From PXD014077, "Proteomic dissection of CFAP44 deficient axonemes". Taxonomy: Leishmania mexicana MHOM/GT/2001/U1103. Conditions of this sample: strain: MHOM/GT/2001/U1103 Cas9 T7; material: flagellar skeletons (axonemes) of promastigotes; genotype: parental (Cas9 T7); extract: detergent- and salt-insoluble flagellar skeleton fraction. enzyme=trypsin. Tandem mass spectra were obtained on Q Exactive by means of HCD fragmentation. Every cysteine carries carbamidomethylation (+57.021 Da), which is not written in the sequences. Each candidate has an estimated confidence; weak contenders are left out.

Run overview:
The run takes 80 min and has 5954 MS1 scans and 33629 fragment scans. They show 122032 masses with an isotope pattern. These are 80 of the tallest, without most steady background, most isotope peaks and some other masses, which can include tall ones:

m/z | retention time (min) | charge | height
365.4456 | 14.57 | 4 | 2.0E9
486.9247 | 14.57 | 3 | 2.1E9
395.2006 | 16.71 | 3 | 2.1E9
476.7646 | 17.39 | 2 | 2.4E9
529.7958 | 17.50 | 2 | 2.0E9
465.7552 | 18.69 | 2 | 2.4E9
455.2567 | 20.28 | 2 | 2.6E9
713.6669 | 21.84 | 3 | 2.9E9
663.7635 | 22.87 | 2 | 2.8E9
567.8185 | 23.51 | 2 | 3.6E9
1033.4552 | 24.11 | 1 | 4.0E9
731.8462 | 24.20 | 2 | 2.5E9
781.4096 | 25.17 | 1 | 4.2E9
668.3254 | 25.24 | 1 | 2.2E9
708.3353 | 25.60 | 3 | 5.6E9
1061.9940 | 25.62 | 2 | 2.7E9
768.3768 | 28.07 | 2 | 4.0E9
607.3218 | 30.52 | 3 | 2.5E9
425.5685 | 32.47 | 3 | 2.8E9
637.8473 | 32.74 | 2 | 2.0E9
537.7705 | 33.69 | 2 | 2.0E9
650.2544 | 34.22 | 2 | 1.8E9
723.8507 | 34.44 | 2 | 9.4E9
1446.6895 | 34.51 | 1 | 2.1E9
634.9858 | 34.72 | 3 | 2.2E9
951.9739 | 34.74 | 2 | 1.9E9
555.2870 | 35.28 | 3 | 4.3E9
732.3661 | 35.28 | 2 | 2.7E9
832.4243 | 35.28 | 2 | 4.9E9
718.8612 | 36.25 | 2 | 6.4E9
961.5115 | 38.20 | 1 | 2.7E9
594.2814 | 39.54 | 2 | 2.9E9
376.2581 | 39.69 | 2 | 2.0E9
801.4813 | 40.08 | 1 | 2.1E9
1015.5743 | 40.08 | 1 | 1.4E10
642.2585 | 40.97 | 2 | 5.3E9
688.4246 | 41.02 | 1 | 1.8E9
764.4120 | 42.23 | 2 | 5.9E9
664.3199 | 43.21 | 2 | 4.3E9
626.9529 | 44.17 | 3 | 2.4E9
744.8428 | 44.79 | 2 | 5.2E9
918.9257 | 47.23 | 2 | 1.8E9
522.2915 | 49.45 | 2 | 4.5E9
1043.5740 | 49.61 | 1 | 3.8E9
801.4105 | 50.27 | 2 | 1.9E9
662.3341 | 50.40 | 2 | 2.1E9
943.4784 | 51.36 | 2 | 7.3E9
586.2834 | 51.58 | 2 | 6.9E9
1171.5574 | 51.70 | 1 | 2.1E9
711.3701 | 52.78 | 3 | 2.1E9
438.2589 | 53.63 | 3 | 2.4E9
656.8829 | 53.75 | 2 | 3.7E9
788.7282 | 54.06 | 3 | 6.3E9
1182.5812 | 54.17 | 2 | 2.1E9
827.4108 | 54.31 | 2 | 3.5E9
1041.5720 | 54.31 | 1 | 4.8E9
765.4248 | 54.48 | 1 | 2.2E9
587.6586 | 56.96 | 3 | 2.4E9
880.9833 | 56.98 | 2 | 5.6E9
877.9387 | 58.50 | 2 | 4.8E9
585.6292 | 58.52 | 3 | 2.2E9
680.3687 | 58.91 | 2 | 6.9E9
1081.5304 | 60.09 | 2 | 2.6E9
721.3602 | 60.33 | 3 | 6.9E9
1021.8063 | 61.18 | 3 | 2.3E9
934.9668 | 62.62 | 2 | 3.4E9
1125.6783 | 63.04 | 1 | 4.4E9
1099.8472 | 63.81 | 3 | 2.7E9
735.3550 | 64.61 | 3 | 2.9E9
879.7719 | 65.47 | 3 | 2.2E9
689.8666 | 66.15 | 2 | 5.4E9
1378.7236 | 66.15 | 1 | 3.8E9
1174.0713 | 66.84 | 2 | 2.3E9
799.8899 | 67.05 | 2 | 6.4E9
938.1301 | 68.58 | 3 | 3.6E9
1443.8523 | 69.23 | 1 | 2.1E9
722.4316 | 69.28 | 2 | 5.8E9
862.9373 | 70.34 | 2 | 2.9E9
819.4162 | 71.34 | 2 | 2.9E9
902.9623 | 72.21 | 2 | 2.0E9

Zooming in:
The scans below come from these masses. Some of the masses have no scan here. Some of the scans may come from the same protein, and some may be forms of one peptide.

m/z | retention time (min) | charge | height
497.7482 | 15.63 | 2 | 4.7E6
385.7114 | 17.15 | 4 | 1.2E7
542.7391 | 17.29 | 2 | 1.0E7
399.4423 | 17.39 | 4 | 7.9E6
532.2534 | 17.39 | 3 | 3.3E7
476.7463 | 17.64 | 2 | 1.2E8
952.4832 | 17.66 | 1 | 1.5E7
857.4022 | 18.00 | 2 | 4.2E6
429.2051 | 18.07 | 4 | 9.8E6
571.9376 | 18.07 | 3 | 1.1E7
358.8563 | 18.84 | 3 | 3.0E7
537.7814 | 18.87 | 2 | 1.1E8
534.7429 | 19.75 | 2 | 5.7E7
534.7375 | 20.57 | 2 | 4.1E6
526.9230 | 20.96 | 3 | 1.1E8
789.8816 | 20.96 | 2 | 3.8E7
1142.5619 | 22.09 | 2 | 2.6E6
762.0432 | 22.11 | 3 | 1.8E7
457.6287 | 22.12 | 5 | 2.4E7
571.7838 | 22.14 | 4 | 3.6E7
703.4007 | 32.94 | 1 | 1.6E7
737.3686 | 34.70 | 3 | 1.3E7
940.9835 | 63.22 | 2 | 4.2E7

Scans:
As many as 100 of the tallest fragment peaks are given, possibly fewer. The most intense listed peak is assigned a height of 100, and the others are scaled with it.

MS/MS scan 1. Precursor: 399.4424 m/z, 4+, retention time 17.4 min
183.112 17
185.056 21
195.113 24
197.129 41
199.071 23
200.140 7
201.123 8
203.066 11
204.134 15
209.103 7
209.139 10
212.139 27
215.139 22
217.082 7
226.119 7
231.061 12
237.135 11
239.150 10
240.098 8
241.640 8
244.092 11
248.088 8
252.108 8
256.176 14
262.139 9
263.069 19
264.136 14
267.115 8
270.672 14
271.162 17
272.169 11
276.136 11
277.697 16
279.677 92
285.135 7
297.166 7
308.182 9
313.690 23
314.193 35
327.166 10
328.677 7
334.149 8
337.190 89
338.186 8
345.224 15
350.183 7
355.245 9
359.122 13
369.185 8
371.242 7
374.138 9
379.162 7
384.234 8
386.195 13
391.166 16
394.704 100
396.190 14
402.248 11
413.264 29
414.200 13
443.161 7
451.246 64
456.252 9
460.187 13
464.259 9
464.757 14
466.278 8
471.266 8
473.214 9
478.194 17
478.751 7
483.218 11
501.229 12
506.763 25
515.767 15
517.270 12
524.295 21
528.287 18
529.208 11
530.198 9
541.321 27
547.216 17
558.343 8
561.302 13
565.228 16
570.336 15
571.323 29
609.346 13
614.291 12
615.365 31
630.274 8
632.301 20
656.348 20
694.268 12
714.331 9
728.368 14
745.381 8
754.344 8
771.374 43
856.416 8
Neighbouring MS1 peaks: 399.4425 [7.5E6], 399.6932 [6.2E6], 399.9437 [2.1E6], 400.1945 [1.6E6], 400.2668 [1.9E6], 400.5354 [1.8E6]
Proposed peptides:
1. KM[+15.9949]DSSEIDDQVRR	very strong, 99%
Explained peaks: 185.056 -> internal-DS-H2O, 199.071 -> internal-SE-H2O, 203.066 -> internal-DS, 212.139 -> b(2)-CH4SO, 217.082 -> internal-SE, 231.061 -> internal-DD, 244.092 -> internal-DQ, 256.176 -> internal-VR, 263.069 -> internal-M[+15.9949]D, 271.162 -> y(4)-NH3^2+, 276.136 -> b(2), 279.677 -> y(4)^2+, 314.193 -> y(2)-NH3, 327.166 -> b(3)-CH4SO, 328.677 -> y(5)-NH3^2+, 337.190 -> y(5)^2+, 359.122 -> internal-DDQ, 374.138 -> b(3)-NH3, 384.234 -> internal-QVR, 386.195 -> y(6)-NH3^2+, 391.166 -> b(3), 394.704 -> y(6)^2+, 413.264 -> y(3)-NH3, 414.200 -> b(4)-CH4SO, 451.246 -> y(7)^2+, 460.187 -> b(4)-H2O, 478.194 -> b(4), 501.229 -> b(5)-CH4SO, 506.763 -> y(8)-H2O^2+, 515.767 -> y(8)^2+, 541.321 -> y(4)-NH3, 547.216 -> b(5)-H2O, 558.343 -> y(4), 565.228 -> b(5), 630.274 -> b(6)-CH4SO, 656.348 -> y(5)-NH3, 694.268 -> b(6), 771.374 -> y(6)-NH3

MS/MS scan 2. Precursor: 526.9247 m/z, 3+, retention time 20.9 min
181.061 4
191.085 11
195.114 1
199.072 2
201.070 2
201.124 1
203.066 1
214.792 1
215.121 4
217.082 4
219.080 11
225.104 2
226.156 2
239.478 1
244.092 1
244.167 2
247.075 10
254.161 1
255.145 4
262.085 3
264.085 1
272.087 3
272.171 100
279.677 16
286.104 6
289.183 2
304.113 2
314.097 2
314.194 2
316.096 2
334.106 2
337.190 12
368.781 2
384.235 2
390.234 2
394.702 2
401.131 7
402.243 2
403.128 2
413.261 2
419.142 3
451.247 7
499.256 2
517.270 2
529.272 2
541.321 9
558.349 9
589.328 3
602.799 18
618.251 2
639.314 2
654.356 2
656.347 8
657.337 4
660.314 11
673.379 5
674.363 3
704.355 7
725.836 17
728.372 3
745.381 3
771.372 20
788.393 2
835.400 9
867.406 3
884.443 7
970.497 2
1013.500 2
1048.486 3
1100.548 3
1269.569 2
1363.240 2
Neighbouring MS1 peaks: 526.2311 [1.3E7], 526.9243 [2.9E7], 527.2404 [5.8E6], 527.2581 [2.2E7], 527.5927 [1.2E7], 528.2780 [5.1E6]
Compared with scan 1, the neutral mass is about 15.99 Da lighter. Recurring here: scan 1's y(4), y(4)^2+, y(5)^2+, y(6)^2+ and y(7)^2+.
Proposed peptides:
1. KMDSSEIDDQVRR	very strong, 99%
Explained peaks: 279.677 -> y(4)^2+, 286.104 -> internal-SSE-H2O, 304.113 -> internal-SSE, 314.194 -> y(2)-NH3, 316.096 -> internal-MDS-H2O, 334.106 -> internal-MDS, 337.190 -> y(5)^2+, 384.235 -> internal-QVR, 394.702 -> y(6)^2+, 413.261 -> y(3)-NH3, 419.142 -> internal-DSSE, 451.247 -> y(7)^2+, 541.321 -> y(4)-NH3, 558.349 -> y(4), 602.799 -> y(10)^2+, 656.347 -> y(5)-NH3, 660.314 -> y(11)^2+, 673.379 -> y(5), 725.836 -> y(12)^2+, 771.372 -> y(6)-NH3, 788.393 -> y(6), 1013.500 -> y(8)-NH3, 1100.548 -> y(9)-NH3

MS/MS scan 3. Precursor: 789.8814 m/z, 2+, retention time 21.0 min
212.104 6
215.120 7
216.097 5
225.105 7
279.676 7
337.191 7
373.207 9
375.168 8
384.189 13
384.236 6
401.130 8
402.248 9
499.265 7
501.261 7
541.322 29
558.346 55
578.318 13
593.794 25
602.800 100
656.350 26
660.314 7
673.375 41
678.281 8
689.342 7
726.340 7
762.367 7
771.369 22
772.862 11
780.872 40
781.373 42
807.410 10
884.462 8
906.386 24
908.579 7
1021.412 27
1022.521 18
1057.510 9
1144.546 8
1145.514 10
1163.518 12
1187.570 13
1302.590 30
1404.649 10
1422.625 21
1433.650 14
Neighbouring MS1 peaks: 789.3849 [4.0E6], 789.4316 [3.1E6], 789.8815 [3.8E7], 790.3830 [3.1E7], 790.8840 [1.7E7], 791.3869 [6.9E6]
The same neutral mass as scan 2, at another charge and at about the same time. The peaks in common include scan 2's y(4), y(5), y(10)^2+ and y(11)^2+.
Proposed peptides:
1. KMDSSEIDDQVRR	very strong, 99%
Explained peaks: 375.168 -> b(3), 384.236 -> internal-QVR, 499.265 -> internal-DQVR, 541.322 -> y(4)-NH3, 558.346 -> y(4), 593.794 -> y(10)-H2O^2+, 602.800 -> y(10)^2+, 656.350 -> y(5)-NH3, 660.314 -> y(11)^2+, 673.375 -> y(5), 678.281 -> b(6), 771.369 -> y(6)-NH3, 780.872 -> p-H2O^2+, 781.373 -> p-NH3^2+, 884.462 -> y(7)-NH3, 906.386 -> b(8), 1021.412 -> b(9), 1187.570 -> y(10)-NH3, 1302.590 -> y(11)-NH3, 1404.649 -> b(12), 1433.650 -> y(12)-NH3

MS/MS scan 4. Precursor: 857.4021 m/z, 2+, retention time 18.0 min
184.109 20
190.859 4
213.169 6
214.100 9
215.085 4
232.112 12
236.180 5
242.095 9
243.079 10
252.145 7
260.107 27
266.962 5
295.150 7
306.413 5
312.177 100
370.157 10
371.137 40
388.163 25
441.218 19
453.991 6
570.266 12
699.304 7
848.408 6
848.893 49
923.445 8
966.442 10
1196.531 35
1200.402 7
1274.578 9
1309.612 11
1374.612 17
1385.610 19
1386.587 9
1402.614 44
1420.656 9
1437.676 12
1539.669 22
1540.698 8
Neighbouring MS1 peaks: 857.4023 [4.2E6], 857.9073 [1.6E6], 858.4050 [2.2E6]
Proposed peptides:
1. QMQLTEQREEEHR	very strong, 99%
Explained peaks: 232.112 -> a(2), 242.095 -> b(2)-H2O, 243.079 -> b(2)-NH3, 260.107 -> b(2), 295.150 -> y(2)-NH3, 312.177 -> y(2), 370.157 -> b(3)-H2O, 371.137 -> b(3)-NH3, 388.163 -> b(3), 441.218 -> y(3), 570.266 -> y(4), 699.304 -> y(5), 848.408 -> p-H2O^2+, 848.893 -> p-NH3^2+, 966.442 -> y(7)-NH3, 1196.531 -> y(9)-NH3, 1309.612 -> y(10)-NH3, 1385.610 -> b(11)-NH3, 1402.614 -> b(11), 1437.676 -> y(11)-NH3, 1539.669 -> b(12)

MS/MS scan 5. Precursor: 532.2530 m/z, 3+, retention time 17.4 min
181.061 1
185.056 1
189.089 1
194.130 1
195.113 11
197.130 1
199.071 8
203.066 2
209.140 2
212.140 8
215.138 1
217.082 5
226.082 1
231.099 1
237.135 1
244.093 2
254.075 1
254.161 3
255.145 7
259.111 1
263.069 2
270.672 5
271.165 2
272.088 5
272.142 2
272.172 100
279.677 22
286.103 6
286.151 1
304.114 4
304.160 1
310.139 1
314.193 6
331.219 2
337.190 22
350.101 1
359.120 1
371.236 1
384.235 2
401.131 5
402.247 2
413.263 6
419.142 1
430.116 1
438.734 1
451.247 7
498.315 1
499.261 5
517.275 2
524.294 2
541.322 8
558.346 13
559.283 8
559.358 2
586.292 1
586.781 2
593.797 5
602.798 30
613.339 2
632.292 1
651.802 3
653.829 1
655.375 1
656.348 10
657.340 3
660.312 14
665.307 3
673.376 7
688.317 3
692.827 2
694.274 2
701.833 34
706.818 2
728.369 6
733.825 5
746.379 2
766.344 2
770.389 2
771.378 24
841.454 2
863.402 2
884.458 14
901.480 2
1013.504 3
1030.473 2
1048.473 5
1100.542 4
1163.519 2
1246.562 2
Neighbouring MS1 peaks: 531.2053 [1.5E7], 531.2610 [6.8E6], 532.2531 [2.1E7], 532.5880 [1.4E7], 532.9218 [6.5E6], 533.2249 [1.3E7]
Same neutral mass as scan 1, in a different charge state and at about the same time. The peaks in common include that scan's b(6), y(4), y(4)^2+, y(5)^2+ and y(7)^2+.
Proposed peptides:
1. KM[+15.9949]DSSEIDDQVRR	very strong, 99%
Explained peaks: 185.056 -> internal-DS-H2O, 189.089 -> internal-SE-CO, 199.071 -> internal-SE-H2O, 203.066 -> internal-DS, 212.140 -> b(2)-CH4SO, 217.082 -> internal-SE, 244.093 -> internal-DQ, 259.111 -> b(2)-NH3, 263.069 -> internal-M[+15.9949]D, 271.165 -> y(4)-NH3^2+, 279.677 -> y(4)^2+, 286.103 -> internal-SSE-H2O, 304.114 -> internal-SSE, 314.193 -> y(2)-NH3, 331.219 -> y(2), 337.190 -> y(5)^2+, 350.101 -> internal-M[+15.9949]DS, 359.120 -> internal-DDQ, 384.235 -> internal-QVR, 413.263 -> y(3)-NH3, 419.142 -> internal-DSSE, 451.247 -> y(7)^2+, 499.261 -> internal-DQVR, 541.322 -> y(4)-NH3, 558.346 -> y(4), 559.283 -> y(9)^2+, 593.797 -> y(10)-H2O^2+, 602.798 -> y(10)^2+, 651.802 -> y(11)-NH3^2+, 656.348 -> y(5)-NH3, 660.312 -> y(11)^2+, 673.376 -> y(5), 694.274 -> b(6), 701.833 -> y(12)-CH4SO^2+, 733.825 -> y(12)^2+, 770.389 -> y(6)-H2O, 771.378 -> y(6)-NH3, 884.458 -> y(7)-NH3, 901.480 -> y(7), 1013.504 -> y(8)-NH3, 1100.542 -> y(9)-NH3

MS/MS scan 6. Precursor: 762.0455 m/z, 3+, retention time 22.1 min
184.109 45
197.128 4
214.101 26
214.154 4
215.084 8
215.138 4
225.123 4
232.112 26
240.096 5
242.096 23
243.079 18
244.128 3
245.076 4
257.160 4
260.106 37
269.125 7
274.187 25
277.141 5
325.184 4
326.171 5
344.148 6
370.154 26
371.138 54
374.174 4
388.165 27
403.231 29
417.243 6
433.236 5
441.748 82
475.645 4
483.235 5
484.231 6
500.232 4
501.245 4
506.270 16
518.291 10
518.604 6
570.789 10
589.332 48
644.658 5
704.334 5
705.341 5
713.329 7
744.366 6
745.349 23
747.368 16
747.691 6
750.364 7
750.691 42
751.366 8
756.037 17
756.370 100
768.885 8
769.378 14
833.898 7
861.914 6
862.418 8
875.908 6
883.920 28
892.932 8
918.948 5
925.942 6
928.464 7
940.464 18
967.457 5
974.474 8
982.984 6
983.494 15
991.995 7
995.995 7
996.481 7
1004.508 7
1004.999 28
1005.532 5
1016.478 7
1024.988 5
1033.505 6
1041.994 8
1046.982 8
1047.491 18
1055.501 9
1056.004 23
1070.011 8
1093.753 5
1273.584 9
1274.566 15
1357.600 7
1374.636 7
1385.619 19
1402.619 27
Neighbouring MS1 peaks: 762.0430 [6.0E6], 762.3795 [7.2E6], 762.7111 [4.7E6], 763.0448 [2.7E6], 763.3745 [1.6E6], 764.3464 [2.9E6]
Relative to scan 4, the neutral mass is about 570.33 Da heavier. The peaks in common include that scan's b(2), b(3) and b(11).
Proposed peptides:
1. QMQLTEQREEEHRATLER	very strong, 99%
Explained peaks: 197.128 -> internal-LT-H2O, 215.138 -> internal-LT, 232.112 -> a(2), 242.096 -> b(2)-H2O, 243.079 -> b(2)-NH3, 260.106 -> b(2), 370.154 -> b(3)-H2O, 371.138 -> b(3)-NH3, 388.165 -> b(3), 417.243 -> y(3), 433.236 -> y(7)-NH3^2+, 441.748 -> y(7)^2+, 483.235 -> b(4)-H2O, 484.231 -> b(4)-NH3, 501.245 -> b(4), 506.270 -> y(8)^2+, 518.291 -> y(4), 570.789 -> y(9)^2+, 589.332 -> y(5), 713.329 -> b(6)-H2O, 756.037 -> p-H2O^3+, 756.370 -> p-NH3^3+, 768.885 -> y(12)-NH3^2+, 883.920 -> b(14)^2+, 940.464 -> y(15)-NH3^2+, 1004.508 -> y(16)-NH3^2+, 1046.982 -> b(17)-NH3^2+, 1047.491 -> b(17)-NH3^2+ M+1, 1055.501 -> b(17)^2+, 1056.004 -> b(17)^2+ M+1, 1070.011 -> y(17)-NH3^2+, 1273.584 -> b(10), 1374.636 -> a(11), 1385.619 -> b(11)-NH3, 1402.619 -> b(11)

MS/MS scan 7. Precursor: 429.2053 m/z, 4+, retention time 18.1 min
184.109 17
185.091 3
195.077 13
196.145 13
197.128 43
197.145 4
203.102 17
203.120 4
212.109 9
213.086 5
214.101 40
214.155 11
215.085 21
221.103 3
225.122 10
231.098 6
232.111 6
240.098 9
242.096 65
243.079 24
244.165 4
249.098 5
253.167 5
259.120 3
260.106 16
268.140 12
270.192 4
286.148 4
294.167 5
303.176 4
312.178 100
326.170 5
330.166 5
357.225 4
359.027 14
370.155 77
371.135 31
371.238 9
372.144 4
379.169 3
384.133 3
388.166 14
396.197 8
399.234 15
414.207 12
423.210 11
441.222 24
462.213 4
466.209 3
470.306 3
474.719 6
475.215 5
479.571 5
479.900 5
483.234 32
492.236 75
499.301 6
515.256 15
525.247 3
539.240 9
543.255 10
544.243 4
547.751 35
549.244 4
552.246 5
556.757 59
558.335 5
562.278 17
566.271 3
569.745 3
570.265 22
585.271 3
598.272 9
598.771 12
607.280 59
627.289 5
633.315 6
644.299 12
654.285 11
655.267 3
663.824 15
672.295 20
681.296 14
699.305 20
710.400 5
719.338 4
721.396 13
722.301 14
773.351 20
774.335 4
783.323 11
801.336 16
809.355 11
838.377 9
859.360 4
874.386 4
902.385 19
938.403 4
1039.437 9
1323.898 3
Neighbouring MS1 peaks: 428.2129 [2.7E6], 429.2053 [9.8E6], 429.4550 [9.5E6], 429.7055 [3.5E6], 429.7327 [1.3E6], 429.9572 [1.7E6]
Same neutral mass as scan 4, in a different charge state and at about the same time. The peaks in common include scan 4's b(2), b(3), y(2), y(3), y(4) and y(5).
Proposed peptides:
1. QMQLTEQREEEHR	very strong, 99%
Explained peaks: 203.102 -> internal-TE-CO, 212.109 -> y(3)-H2O^2+, 213.086 -> internal-TE-H2O, 231.098 -> internal-TE, 232.111 -> a(2), 242.096 -> b(2)-H2O, 243.079 -> b(2)-NH3, 260.106 -> b(2), 294.167 -> y(2)-H2O, 312.178 -> y(2), 370.155 -> b(3)-H2O, 371.135 -> b(3)-NH3, 388.166 -> b(3), 396.197 -> internal-EQR-H2O, 414.207 -> internal-EQR, 423.210 -> y(3)-H2O, 441.222 -> y(3), 483.234 -> b(4)-H2O, 492.236 -> y(7)^2+, 515.256 -> internal-TEQR, 543.255 -> internal-EQRE, 547.751 -> y(8)-H2O^2+, 552.246 -> y(4)-H2O, 556.757 -> y(8)^2+, 570.265 -> y(4), 585.271 -> b(5)-NH3, 598.272 -> y(9)-H2O^2+, 598.771 -> y(9)-NH3^2+, 607.280 -> y(9)^2+, 663.824 -> y(10)^2+, 681.296 -> y(5)-H2O, 699.305 -> y(5), 719.338 -> y(11)-NH3^2+, 838.377 -> y(6)-NH3

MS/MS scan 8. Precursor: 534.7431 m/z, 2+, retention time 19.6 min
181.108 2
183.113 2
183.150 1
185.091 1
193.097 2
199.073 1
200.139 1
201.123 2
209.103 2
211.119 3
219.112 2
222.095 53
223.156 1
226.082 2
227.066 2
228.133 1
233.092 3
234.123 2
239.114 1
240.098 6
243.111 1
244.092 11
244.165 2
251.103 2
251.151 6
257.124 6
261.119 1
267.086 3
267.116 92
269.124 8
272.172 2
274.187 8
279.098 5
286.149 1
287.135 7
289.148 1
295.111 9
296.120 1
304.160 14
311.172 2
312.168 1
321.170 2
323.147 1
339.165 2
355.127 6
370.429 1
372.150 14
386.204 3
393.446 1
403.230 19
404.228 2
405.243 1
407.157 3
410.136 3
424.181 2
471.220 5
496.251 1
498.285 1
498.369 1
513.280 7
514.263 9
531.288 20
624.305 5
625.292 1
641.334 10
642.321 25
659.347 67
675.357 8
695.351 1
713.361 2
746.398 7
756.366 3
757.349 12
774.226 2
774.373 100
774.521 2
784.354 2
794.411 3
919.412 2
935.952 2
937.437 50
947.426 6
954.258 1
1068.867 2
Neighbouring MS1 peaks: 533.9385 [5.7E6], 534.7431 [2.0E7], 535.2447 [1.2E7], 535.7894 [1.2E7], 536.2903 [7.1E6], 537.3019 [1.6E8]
Proposed peptides:
1. MYDQQVER	very strong, 99%
Explained peaks: 200.139 -> internal-QV-CO, 228.133 -> internal-QV, 244.092 -> internal-DQ, 251.103 -> internal-YD-CO, 257.124 -> internal-QQ, 267.116 -> a(2), 279.098 -> internal-YD, 286.149 -> y(2)-H2O, 287.135 -> y(2)-NH3, 295.111 -> b(2), 304.160 -> y(2), 321.170 -> y(5)-H2O^2+, 372.150 -> internal-DQQ, 386.204 -> y(3)-NH3, 403.230 -> y(3), 407.157 -> internal-YDQ, 410.136 -> b(3), 471.220 -> internal-DQQV, 513.280 -> y(4)-H2O, 514.263 -> y(4)-NH3, 531.288 -> y(4), 641.334 -> y(5)-H2O, 642.321 -> y(5)-NH3, 659.347 -> y(5), 756.366 -> y(6)-H2O, 757.349 -> y(6)-NH3, 774.373 -> y(6), 937.437 -> y(7)

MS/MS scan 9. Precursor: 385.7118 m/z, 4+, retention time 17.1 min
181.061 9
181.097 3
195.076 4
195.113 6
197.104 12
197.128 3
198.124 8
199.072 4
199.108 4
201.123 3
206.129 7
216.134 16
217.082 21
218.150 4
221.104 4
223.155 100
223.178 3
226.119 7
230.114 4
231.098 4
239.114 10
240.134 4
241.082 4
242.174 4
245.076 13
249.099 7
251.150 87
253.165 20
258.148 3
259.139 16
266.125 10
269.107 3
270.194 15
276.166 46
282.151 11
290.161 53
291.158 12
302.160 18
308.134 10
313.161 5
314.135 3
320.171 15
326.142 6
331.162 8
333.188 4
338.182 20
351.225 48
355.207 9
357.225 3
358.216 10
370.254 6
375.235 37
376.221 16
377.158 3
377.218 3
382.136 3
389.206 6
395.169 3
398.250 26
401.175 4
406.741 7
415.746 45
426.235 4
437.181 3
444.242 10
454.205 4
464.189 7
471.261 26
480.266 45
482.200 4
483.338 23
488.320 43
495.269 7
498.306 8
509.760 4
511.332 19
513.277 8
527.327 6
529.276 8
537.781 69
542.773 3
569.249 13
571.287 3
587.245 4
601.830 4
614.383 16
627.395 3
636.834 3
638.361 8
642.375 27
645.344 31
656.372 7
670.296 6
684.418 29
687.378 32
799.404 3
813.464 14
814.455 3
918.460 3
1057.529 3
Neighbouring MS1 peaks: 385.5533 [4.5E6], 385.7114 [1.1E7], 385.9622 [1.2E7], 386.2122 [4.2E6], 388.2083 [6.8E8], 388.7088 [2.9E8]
Proposed peptides:
1. HISKDEEGRLVTR	very strong, 99%
Explained peaks: 198.124 -> internal-SK-H2O, 201.123 -> internal-IS, 216.134 -> internal-SK, 217.082 -> internal-DE-CO, 223.155 -> a(2), 245.076 -> internal-DE, 251.150 -> b(2), 259.139 -> y(2)-NH3, 276.166 -> y(2), 282.151 -> b(5)-H2O^2+, 291.158 -> b(5)^2+, 320.171 -> b(3)-H2O, 331.162 -> internal-SKD, 338.182 -> b(3), 351.225 -> y(6)^2+, 357.225 -> y(3)-H2O, 375.235 -> y(3), 389.206 -> b(10)^3+, 406.741 -> y(7)-H2O^2+, 415.746 -> y(7)^2+, 444.242 -> internal-ISKD, 471.261 -> y(8)-H2O^2+, 480.266 -> y(8)^2+, 488.320 -> y(4), 537.781 -> y(9)^2+, 601.830 -> y(10)^2+, 627.395 -> y(5)-NH3, 636.834 -> y(11)-NH3^2+, 645.344 -> y(11)^2+, 684.418 -> y(6)-NH3, 813.464 -> y(7)-NH3, 1057.529 -> y(9)-NH3
Probably mixed in: LRQLMHTQK [z=3] - 270.194 -> b(2), 376.221 -> y(3), 398.250 -> b(3), 511.332 -> b(4), 513.277 -> y(4), 642.375 -> b(5)

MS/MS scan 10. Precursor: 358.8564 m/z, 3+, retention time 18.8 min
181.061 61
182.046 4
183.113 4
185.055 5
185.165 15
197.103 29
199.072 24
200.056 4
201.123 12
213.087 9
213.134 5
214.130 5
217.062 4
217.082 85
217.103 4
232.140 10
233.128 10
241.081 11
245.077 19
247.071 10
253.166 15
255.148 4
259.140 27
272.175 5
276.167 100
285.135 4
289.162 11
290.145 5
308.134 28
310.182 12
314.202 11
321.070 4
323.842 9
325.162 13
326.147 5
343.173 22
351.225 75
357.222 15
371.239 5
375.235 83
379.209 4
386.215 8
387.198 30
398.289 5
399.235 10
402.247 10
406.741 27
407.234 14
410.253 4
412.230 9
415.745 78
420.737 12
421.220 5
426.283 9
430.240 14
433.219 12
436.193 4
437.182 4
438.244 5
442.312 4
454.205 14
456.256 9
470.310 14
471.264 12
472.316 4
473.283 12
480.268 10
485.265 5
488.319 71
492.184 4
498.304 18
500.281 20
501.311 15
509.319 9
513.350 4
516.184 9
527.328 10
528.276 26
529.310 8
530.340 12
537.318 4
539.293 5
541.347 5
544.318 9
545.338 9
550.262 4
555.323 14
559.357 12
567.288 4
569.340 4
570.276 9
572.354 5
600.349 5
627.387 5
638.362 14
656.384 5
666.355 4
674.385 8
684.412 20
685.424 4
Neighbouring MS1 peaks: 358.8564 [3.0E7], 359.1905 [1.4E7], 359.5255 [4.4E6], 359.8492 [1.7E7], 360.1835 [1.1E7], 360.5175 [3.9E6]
Relative to scan 9, the neutral mass is about 465.27 Da lighter. The peaks in common include that scan's y(2), y(3), y(4), y(6)^2+, y(7)^2+ and y(8)^2+.
Proposed peptides:
1. DEEGRLVTR	very strong, 99%
Explained peaks: 183.113 -> internal-VT-H2O, 201.123 -> internal-VT, 214.130 -> internal-GR, 217.082 -> a(2), 245.077 -> b(2), 259.140 -> y(2)-NH3, 276.167 -> y(2), 314.202 -> y(5)-NH3^2+, 325.162 -> internal-EGR-H2O, 343.173 -> internal-EGR, 351.225 -> y(6)^2+, 357.222 -> y(3)-H2O, 375.235 -> y(3), 406.741 -> y(7)-H2O^2+, 407.234 -> y(7)-NH3^2+, 415.745 -> y(7)^2+, 426.283 -> internal-GRLV, 456.256 -> internal-EGRL, 470.310 -> y(4)-H2O, 471.264 -> y(8)-H2O^2+, 480.268 -> y(8)^2+, 488.319 -> y(4), 684.412 -> y(6)-NH3

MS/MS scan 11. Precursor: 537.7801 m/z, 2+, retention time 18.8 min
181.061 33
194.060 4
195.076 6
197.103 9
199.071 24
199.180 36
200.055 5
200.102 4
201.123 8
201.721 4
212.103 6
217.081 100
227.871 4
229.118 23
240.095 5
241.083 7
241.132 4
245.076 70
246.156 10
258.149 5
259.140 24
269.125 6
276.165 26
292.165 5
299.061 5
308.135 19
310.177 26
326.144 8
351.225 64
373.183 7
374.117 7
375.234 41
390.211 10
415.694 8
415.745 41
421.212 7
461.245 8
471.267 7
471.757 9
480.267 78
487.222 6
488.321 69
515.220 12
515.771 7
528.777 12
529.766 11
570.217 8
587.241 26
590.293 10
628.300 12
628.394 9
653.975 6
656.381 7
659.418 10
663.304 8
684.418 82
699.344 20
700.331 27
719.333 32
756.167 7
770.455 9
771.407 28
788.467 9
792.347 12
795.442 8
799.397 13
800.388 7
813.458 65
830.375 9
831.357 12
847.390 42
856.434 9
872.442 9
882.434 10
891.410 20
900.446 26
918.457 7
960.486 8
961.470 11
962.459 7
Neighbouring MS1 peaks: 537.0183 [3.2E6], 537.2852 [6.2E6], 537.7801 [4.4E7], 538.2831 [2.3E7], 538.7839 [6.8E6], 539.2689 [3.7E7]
The same neutral mass as scan 10, in a different charge state and at about the same time. The peaks in common include that scan's b(2), y(2), y(3), y(4), y(6)^2+, y(7)^2+ and y(8)^2+.
Proposed peptides:
1. DEEGRLVTR	very strong, 99%
Explained peaks: 201.123 -> internal-VT, 217.081 -> a(2), 245.076 -> b(2), 259.140 -> y(2)-NH3, 276.165 -> y(2), 351.225 -> y(6)^2+, 374.117 -> b(3), 375.234 -> y(3), 415.745 -> y(7)^2+, 471.267 -> y(8)-H2O^2+, 471.757 -> y(8)-NH3^2+, 480.267 -> y(8)^2+, 488.321 -> y(4), 528.777 -> p-H2O^2+, 570.217 -> b(5)-NH3, 587.241 -> b(5), 684.418 -> y(6)-NH3, 700.331 -> b(6), 799.397 -> b(7), 813.458 -> y(7)-NH3, 872.442 -> a(8), 882.434 -> b(8)-H2O, 900.446 -> b(8)

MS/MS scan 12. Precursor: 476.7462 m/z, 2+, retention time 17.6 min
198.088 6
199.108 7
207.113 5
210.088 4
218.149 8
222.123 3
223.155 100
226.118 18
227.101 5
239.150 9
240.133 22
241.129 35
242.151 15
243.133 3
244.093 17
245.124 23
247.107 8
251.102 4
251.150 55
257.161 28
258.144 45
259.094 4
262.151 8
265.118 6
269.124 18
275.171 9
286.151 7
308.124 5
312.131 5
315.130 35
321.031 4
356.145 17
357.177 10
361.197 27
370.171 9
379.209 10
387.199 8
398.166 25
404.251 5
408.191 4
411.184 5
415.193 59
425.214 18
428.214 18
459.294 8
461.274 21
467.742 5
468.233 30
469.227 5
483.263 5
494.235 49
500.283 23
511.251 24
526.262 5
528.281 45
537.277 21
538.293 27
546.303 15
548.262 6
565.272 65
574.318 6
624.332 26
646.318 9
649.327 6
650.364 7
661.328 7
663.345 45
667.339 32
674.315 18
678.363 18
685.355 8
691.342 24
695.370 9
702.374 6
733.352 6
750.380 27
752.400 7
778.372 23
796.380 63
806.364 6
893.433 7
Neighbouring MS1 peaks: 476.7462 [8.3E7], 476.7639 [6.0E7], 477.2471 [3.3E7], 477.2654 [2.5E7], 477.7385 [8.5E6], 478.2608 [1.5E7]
Proposed peptides:
1. REELYSR	very strong, 99%
Explained peaks: 245.124 -> y(2)-NH3, 262.151 -> y(2), 269.124 -> b(2)-NH3, 286.151 -> b(2), 387.199 -> a(3), 398.166 -> b(3)-NH3, 408.191 -> y(3)-NH3, 415.193 -> b(3), 425.214 -> y(3), 467.742 -> p-H2O^2+, 468.233 -> p-NH3^2+, 500.283 -> a(4), 511.251 -> b(4)-NH3, 528.281 -> b(4), 538.293 -> y(4), 649.327 -> y(5)-H2O, 663.345 -> a(5), 667.339 -> y(5), 674.315 -> b(5)-NH3, 691.342 -> b(5), 750.380 -> a(6), 778.372 -> b(6), 796.380 -> y(6)
Probably mixed in: HIQDAIQK [z=2] - 251.150 -> b(2), 275.171 -> y(2), 379.209 -> b(3), 459.294 -> y(4), 494.235 -> b(4), 565.272 -> b(5), 574.318 -> y(5), 702.374 -> y(6)

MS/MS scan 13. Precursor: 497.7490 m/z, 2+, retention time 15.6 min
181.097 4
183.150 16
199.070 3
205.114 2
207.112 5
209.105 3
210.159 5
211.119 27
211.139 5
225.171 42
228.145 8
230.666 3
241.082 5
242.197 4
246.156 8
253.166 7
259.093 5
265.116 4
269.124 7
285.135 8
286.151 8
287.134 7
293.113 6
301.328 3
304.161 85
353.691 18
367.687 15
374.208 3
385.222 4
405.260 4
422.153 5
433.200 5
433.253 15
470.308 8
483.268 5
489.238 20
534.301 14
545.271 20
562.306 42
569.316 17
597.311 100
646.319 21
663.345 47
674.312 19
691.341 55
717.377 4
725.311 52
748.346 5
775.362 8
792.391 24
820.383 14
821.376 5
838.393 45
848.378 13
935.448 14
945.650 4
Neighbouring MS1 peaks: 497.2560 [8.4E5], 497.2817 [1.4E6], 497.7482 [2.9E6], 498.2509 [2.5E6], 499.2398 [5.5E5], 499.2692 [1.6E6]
Proposed peptides:
1. RIYEEER	strong, 90%
Explained peaks: 241.082 -> internal-EE-H2O, 242.197 -> a(2), 253.166 -> b(2)-NH3, 259.093 -> internal-EE, 265.116 -> internal-YE-CO, 286.151 -> y(2)-H2O, 287.134 -> y(2)-NH3, 293.113 -> internal-YE, 304.161 -> y(2), 405.260 -> a(3), 422.153 -> internal-YEE, 433.200 -> y(3), 433.253 -> b(3), 489.238 -> p-NH3^2+, 545.271 -> b(4)-NH3, 663.345 -> a(5), 674.312 -> b(5)-NH3, 691.341 -> b(5), 725.311 -> y(5), 792.391 -> a(6), 820.383 -> b(6), 821.376 -> y(6)-NH3, 838.393 -> y(6)

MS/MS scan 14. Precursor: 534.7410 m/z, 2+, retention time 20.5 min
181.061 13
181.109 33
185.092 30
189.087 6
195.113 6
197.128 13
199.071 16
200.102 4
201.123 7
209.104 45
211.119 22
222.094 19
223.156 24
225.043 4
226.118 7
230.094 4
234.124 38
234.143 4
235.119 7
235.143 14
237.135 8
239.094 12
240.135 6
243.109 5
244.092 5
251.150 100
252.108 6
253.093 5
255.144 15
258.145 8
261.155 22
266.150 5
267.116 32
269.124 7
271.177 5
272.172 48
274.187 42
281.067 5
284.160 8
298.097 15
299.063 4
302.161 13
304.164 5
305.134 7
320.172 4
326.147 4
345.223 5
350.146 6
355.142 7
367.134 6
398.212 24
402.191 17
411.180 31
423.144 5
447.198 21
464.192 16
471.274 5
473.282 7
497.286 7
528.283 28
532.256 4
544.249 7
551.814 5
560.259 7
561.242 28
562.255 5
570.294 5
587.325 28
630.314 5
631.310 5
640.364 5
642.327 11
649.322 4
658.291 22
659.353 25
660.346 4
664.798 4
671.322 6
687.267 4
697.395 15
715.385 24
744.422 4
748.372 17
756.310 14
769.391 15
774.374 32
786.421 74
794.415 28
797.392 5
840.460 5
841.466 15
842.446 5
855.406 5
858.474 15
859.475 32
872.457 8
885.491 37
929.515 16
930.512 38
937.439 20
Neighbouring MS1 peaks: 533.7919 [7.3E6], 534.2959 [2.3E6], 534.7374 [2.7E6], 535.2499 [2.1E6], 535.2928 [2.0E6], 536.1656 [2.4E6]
The same precursor as scan 8. Shared peaks include scan 8's y(2), y(5), y(6) and y(7).
Proposed peptides:
1. MYDQQVER	strong, 90%
Explained peaks: 266.150 -> y(4)^2+, 267.116 -> a(2), 304.164 -> y(2), 642.327 -> y(5)-NH3, 659.353 -> y(5), 774.374 -> y(6), 937.439 -> y(7)

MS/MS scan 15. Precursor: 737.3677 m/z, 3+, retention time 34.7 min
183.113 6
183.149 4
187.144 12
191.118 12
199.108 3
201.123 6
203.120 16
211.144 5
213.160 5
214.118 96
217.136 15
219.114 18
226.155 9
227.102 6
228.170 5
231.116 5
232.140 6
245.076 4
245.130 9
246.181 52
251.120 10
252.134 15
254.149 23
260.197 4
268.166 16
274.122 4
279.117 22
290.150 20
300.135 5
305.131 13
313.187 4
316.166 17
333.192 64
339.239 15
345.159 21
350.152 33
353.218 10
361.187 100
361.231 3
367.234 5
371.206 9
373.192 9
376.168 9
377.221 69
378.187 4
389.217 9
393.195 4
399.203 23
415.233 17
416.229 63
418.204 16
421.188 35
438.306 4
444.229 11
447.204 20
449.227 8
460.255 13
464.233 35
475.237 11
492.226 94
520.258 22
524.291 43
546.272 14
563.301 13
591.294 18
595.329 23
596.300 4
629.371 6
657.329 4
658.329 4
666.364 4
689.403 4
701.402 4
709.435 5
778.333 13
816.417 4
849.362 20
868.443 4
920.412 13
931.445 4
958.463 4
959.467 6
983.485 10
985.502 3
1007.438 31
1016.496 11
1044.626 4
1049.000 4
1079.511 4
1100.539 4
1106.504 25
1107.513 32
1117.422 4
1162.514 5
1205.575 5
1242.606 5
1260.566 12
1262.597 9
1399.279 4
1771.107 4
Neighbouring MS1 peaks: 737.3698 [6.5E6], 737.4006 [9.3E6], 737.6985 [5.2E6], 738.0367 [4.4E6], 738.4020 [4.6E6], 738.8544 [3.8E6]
Proposed peptides:
1. LMTEHRLSPEEEENLVQR	weak, 50%
Explained peaks: 217.136 -> a(2), 245.130 -> b(2), 444.229 -> y(7)^2+, 629.371 -> y(5), 868.443 -> y(14)^2+, 983.485 -> y(16)^2+, 1016.496 -> y(8), 1049.000 -> y(17)^2+, 1242.606 -> y(10)

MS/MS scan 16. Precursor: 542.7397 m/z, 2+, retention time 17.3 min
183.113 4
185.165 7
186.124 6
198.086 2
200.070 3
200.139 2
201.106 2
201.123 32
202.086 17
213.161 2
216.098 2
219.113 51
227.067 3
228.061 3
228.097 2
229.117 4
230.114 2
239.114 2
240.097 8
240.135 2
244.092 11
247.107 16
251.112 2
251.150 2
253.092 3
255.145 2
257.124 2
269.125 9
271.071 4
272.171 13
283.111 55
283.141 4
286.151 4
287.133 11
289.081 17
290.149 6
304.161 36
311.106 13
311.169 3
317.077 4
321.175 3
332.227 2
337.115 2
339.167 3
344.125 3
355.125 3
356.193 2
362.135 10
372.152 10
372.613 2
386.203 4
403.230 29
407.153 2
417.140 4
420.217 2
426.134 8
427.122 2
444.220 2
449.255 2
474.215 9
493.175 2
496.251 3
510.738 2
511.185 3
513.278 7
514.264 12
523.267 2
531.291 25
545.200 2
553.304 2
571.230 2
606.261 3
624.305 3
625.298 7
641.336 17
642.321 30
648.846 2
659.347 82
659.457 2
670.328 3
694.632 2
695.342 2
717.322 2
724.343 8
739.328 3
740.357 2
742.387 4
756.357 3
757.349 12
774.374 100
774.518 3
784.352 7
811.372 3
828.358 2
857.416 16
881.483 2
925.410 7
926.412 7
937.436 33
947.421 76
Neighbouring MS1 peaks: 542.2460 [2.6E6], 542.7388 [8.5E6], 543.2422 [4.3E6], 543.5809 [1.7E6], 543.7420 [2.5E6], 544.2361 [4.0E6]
Relative to scan 8, the neutral mass is about 15.99 Da heavier. Recurring here: scan 8's y(2), y(3), y(4), y(5), y(6) and y(7). Moved by the same mass: that scan's b(2) to 311.106, b(3) to 426.134.
Proposed peptides:
1. M[+15.9949]YDQQVER	very strong, 99%
Explained peaks: 201.123 -> internal-VE-CO, 216.098 -> internal-DQ-CO, 229.117 -> internal-VE, 244.092 -> internal-DQ, 247.107 -> b(2)-CH4SO, 257.124 -> internal-QQ, 283.111 -> a(2), 286.151 -> y(2)-H2O, 287.133 -> y(2)-NH3, 304.161 -> y(2), 311.106 -> b(2), 321.175 -> y(5)-H2O^2+, 356.193 -> internal-QQV, 362.135 -> b(3)-CH4SO, 372.152 -> internal-DQQ, 386.203 -> y(3)-NH3, 403.230 -> y(3), 407.153 -> internal-YDQ, 426.134 -> b(3), 510.738 -> p-CH4SO^2+, 513.278 -> y(4)-H2O, 514.264 -> y(4)-NH3, 531.291 -> y(4), 641.336 -> y(5)-H2O, 642.321 -> y(5)-NH3, 659.347 -> y(5), 717.322 -> b(6)-CH4SO, 756.357 -> y(6)-H2O, 757.349 -> y(6)-NH3, 774.374 -> y(6), 937.436 -> y(7)

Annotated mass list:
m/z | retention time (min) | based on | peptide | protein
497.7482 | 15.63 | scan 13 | RIYEEER | Uncharacterized protein (E9ALW9)
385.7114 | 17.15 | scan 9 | HISKDEEGRLVTR | Uncharacterized protein (E9ALW9)
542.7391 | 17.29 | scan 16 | M[+15.9949]YDQQVER | Uncharacterized protein (E9ALW9)
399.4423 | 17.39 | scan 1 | KM[+15.9949]DSSEIDDQVRR | Uncharacterized protein (E9ALW9)
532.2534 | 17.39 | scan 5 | KM[+15.9949]DSSEIDDQVRR | Uncharacterized protein (E9ALW9)
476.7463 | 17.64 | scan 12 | REELYSR | Uncharacterized protein (E9ALW9)
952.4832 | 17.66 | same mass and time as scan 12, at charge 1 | REELYSR | Uncharacterized protein (E9ALW9)
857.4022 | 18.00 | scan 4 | QMQLTEQREEEHR | Uncharacterized protein (E9ALW9)
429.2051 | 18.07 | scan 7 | QMQLTEQREEEHR | Uncharacterized protein (E9ALW9)
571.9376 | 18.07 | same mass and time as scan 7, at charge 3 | QMQLTEQREEEHR | Uncharacterized protein (E9ALW9)
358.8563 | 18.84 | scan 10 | DEEGRLVTR | Uncharacterized protein (E9ALW9)
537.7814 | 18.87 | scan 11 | DEEGRLVTR | Uncharacterized protein (E9ALW9)
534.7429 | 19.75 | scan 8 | MYDQQVER | Uncharacterized protein (E9ALW9)
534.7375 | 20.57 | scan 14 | MYDQQVER | Uncharacterized protein (E9ALW9)
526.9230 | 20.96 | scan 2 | KMDSSEIDDQVRR | Uncharacterized protein (E9ALW9)
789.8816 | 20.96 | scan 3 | KMDSSEIDDQVRR | Uncharacterized protein (E9ALW9)
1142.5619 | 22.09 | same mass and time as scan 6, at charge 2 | QMQLTEQREEEHRATLER | Uncharacterized protein (E9ALW9)
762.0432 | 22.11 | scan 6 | QMQLTEQREEEHRATLER | Uncharacterized protein (E9ALW9)
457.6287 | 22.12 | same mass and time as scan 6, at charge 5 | QMQLTEQREEEHRATLER | Uncharacterized protein (E9ALW9)
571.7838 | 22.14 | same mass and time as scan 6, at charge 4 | QMQLTEQREEEHRATLER | Uncharacterized protein (E9ALW9)
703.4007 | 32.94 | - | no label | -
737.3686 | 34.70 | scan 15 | LMTEHRLSPEEEENLVQR (only a guess) | Uncharacterized protein (E9ALW9), if the peptide is right
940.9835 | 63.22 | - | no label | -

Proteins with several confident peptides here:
- Scans 1, 2, 3, 4, 5, 6, 7, 8, 9, 10, 11, 12, 13, 14 and 16: 8 peptides of Uncharacterized protein (LMXM_08_29_1030, E9ALW9). These scans cover residues 31-48, 56-76, 98-116 and 123-129 of its 197 residues. Scan 15 may belong here too.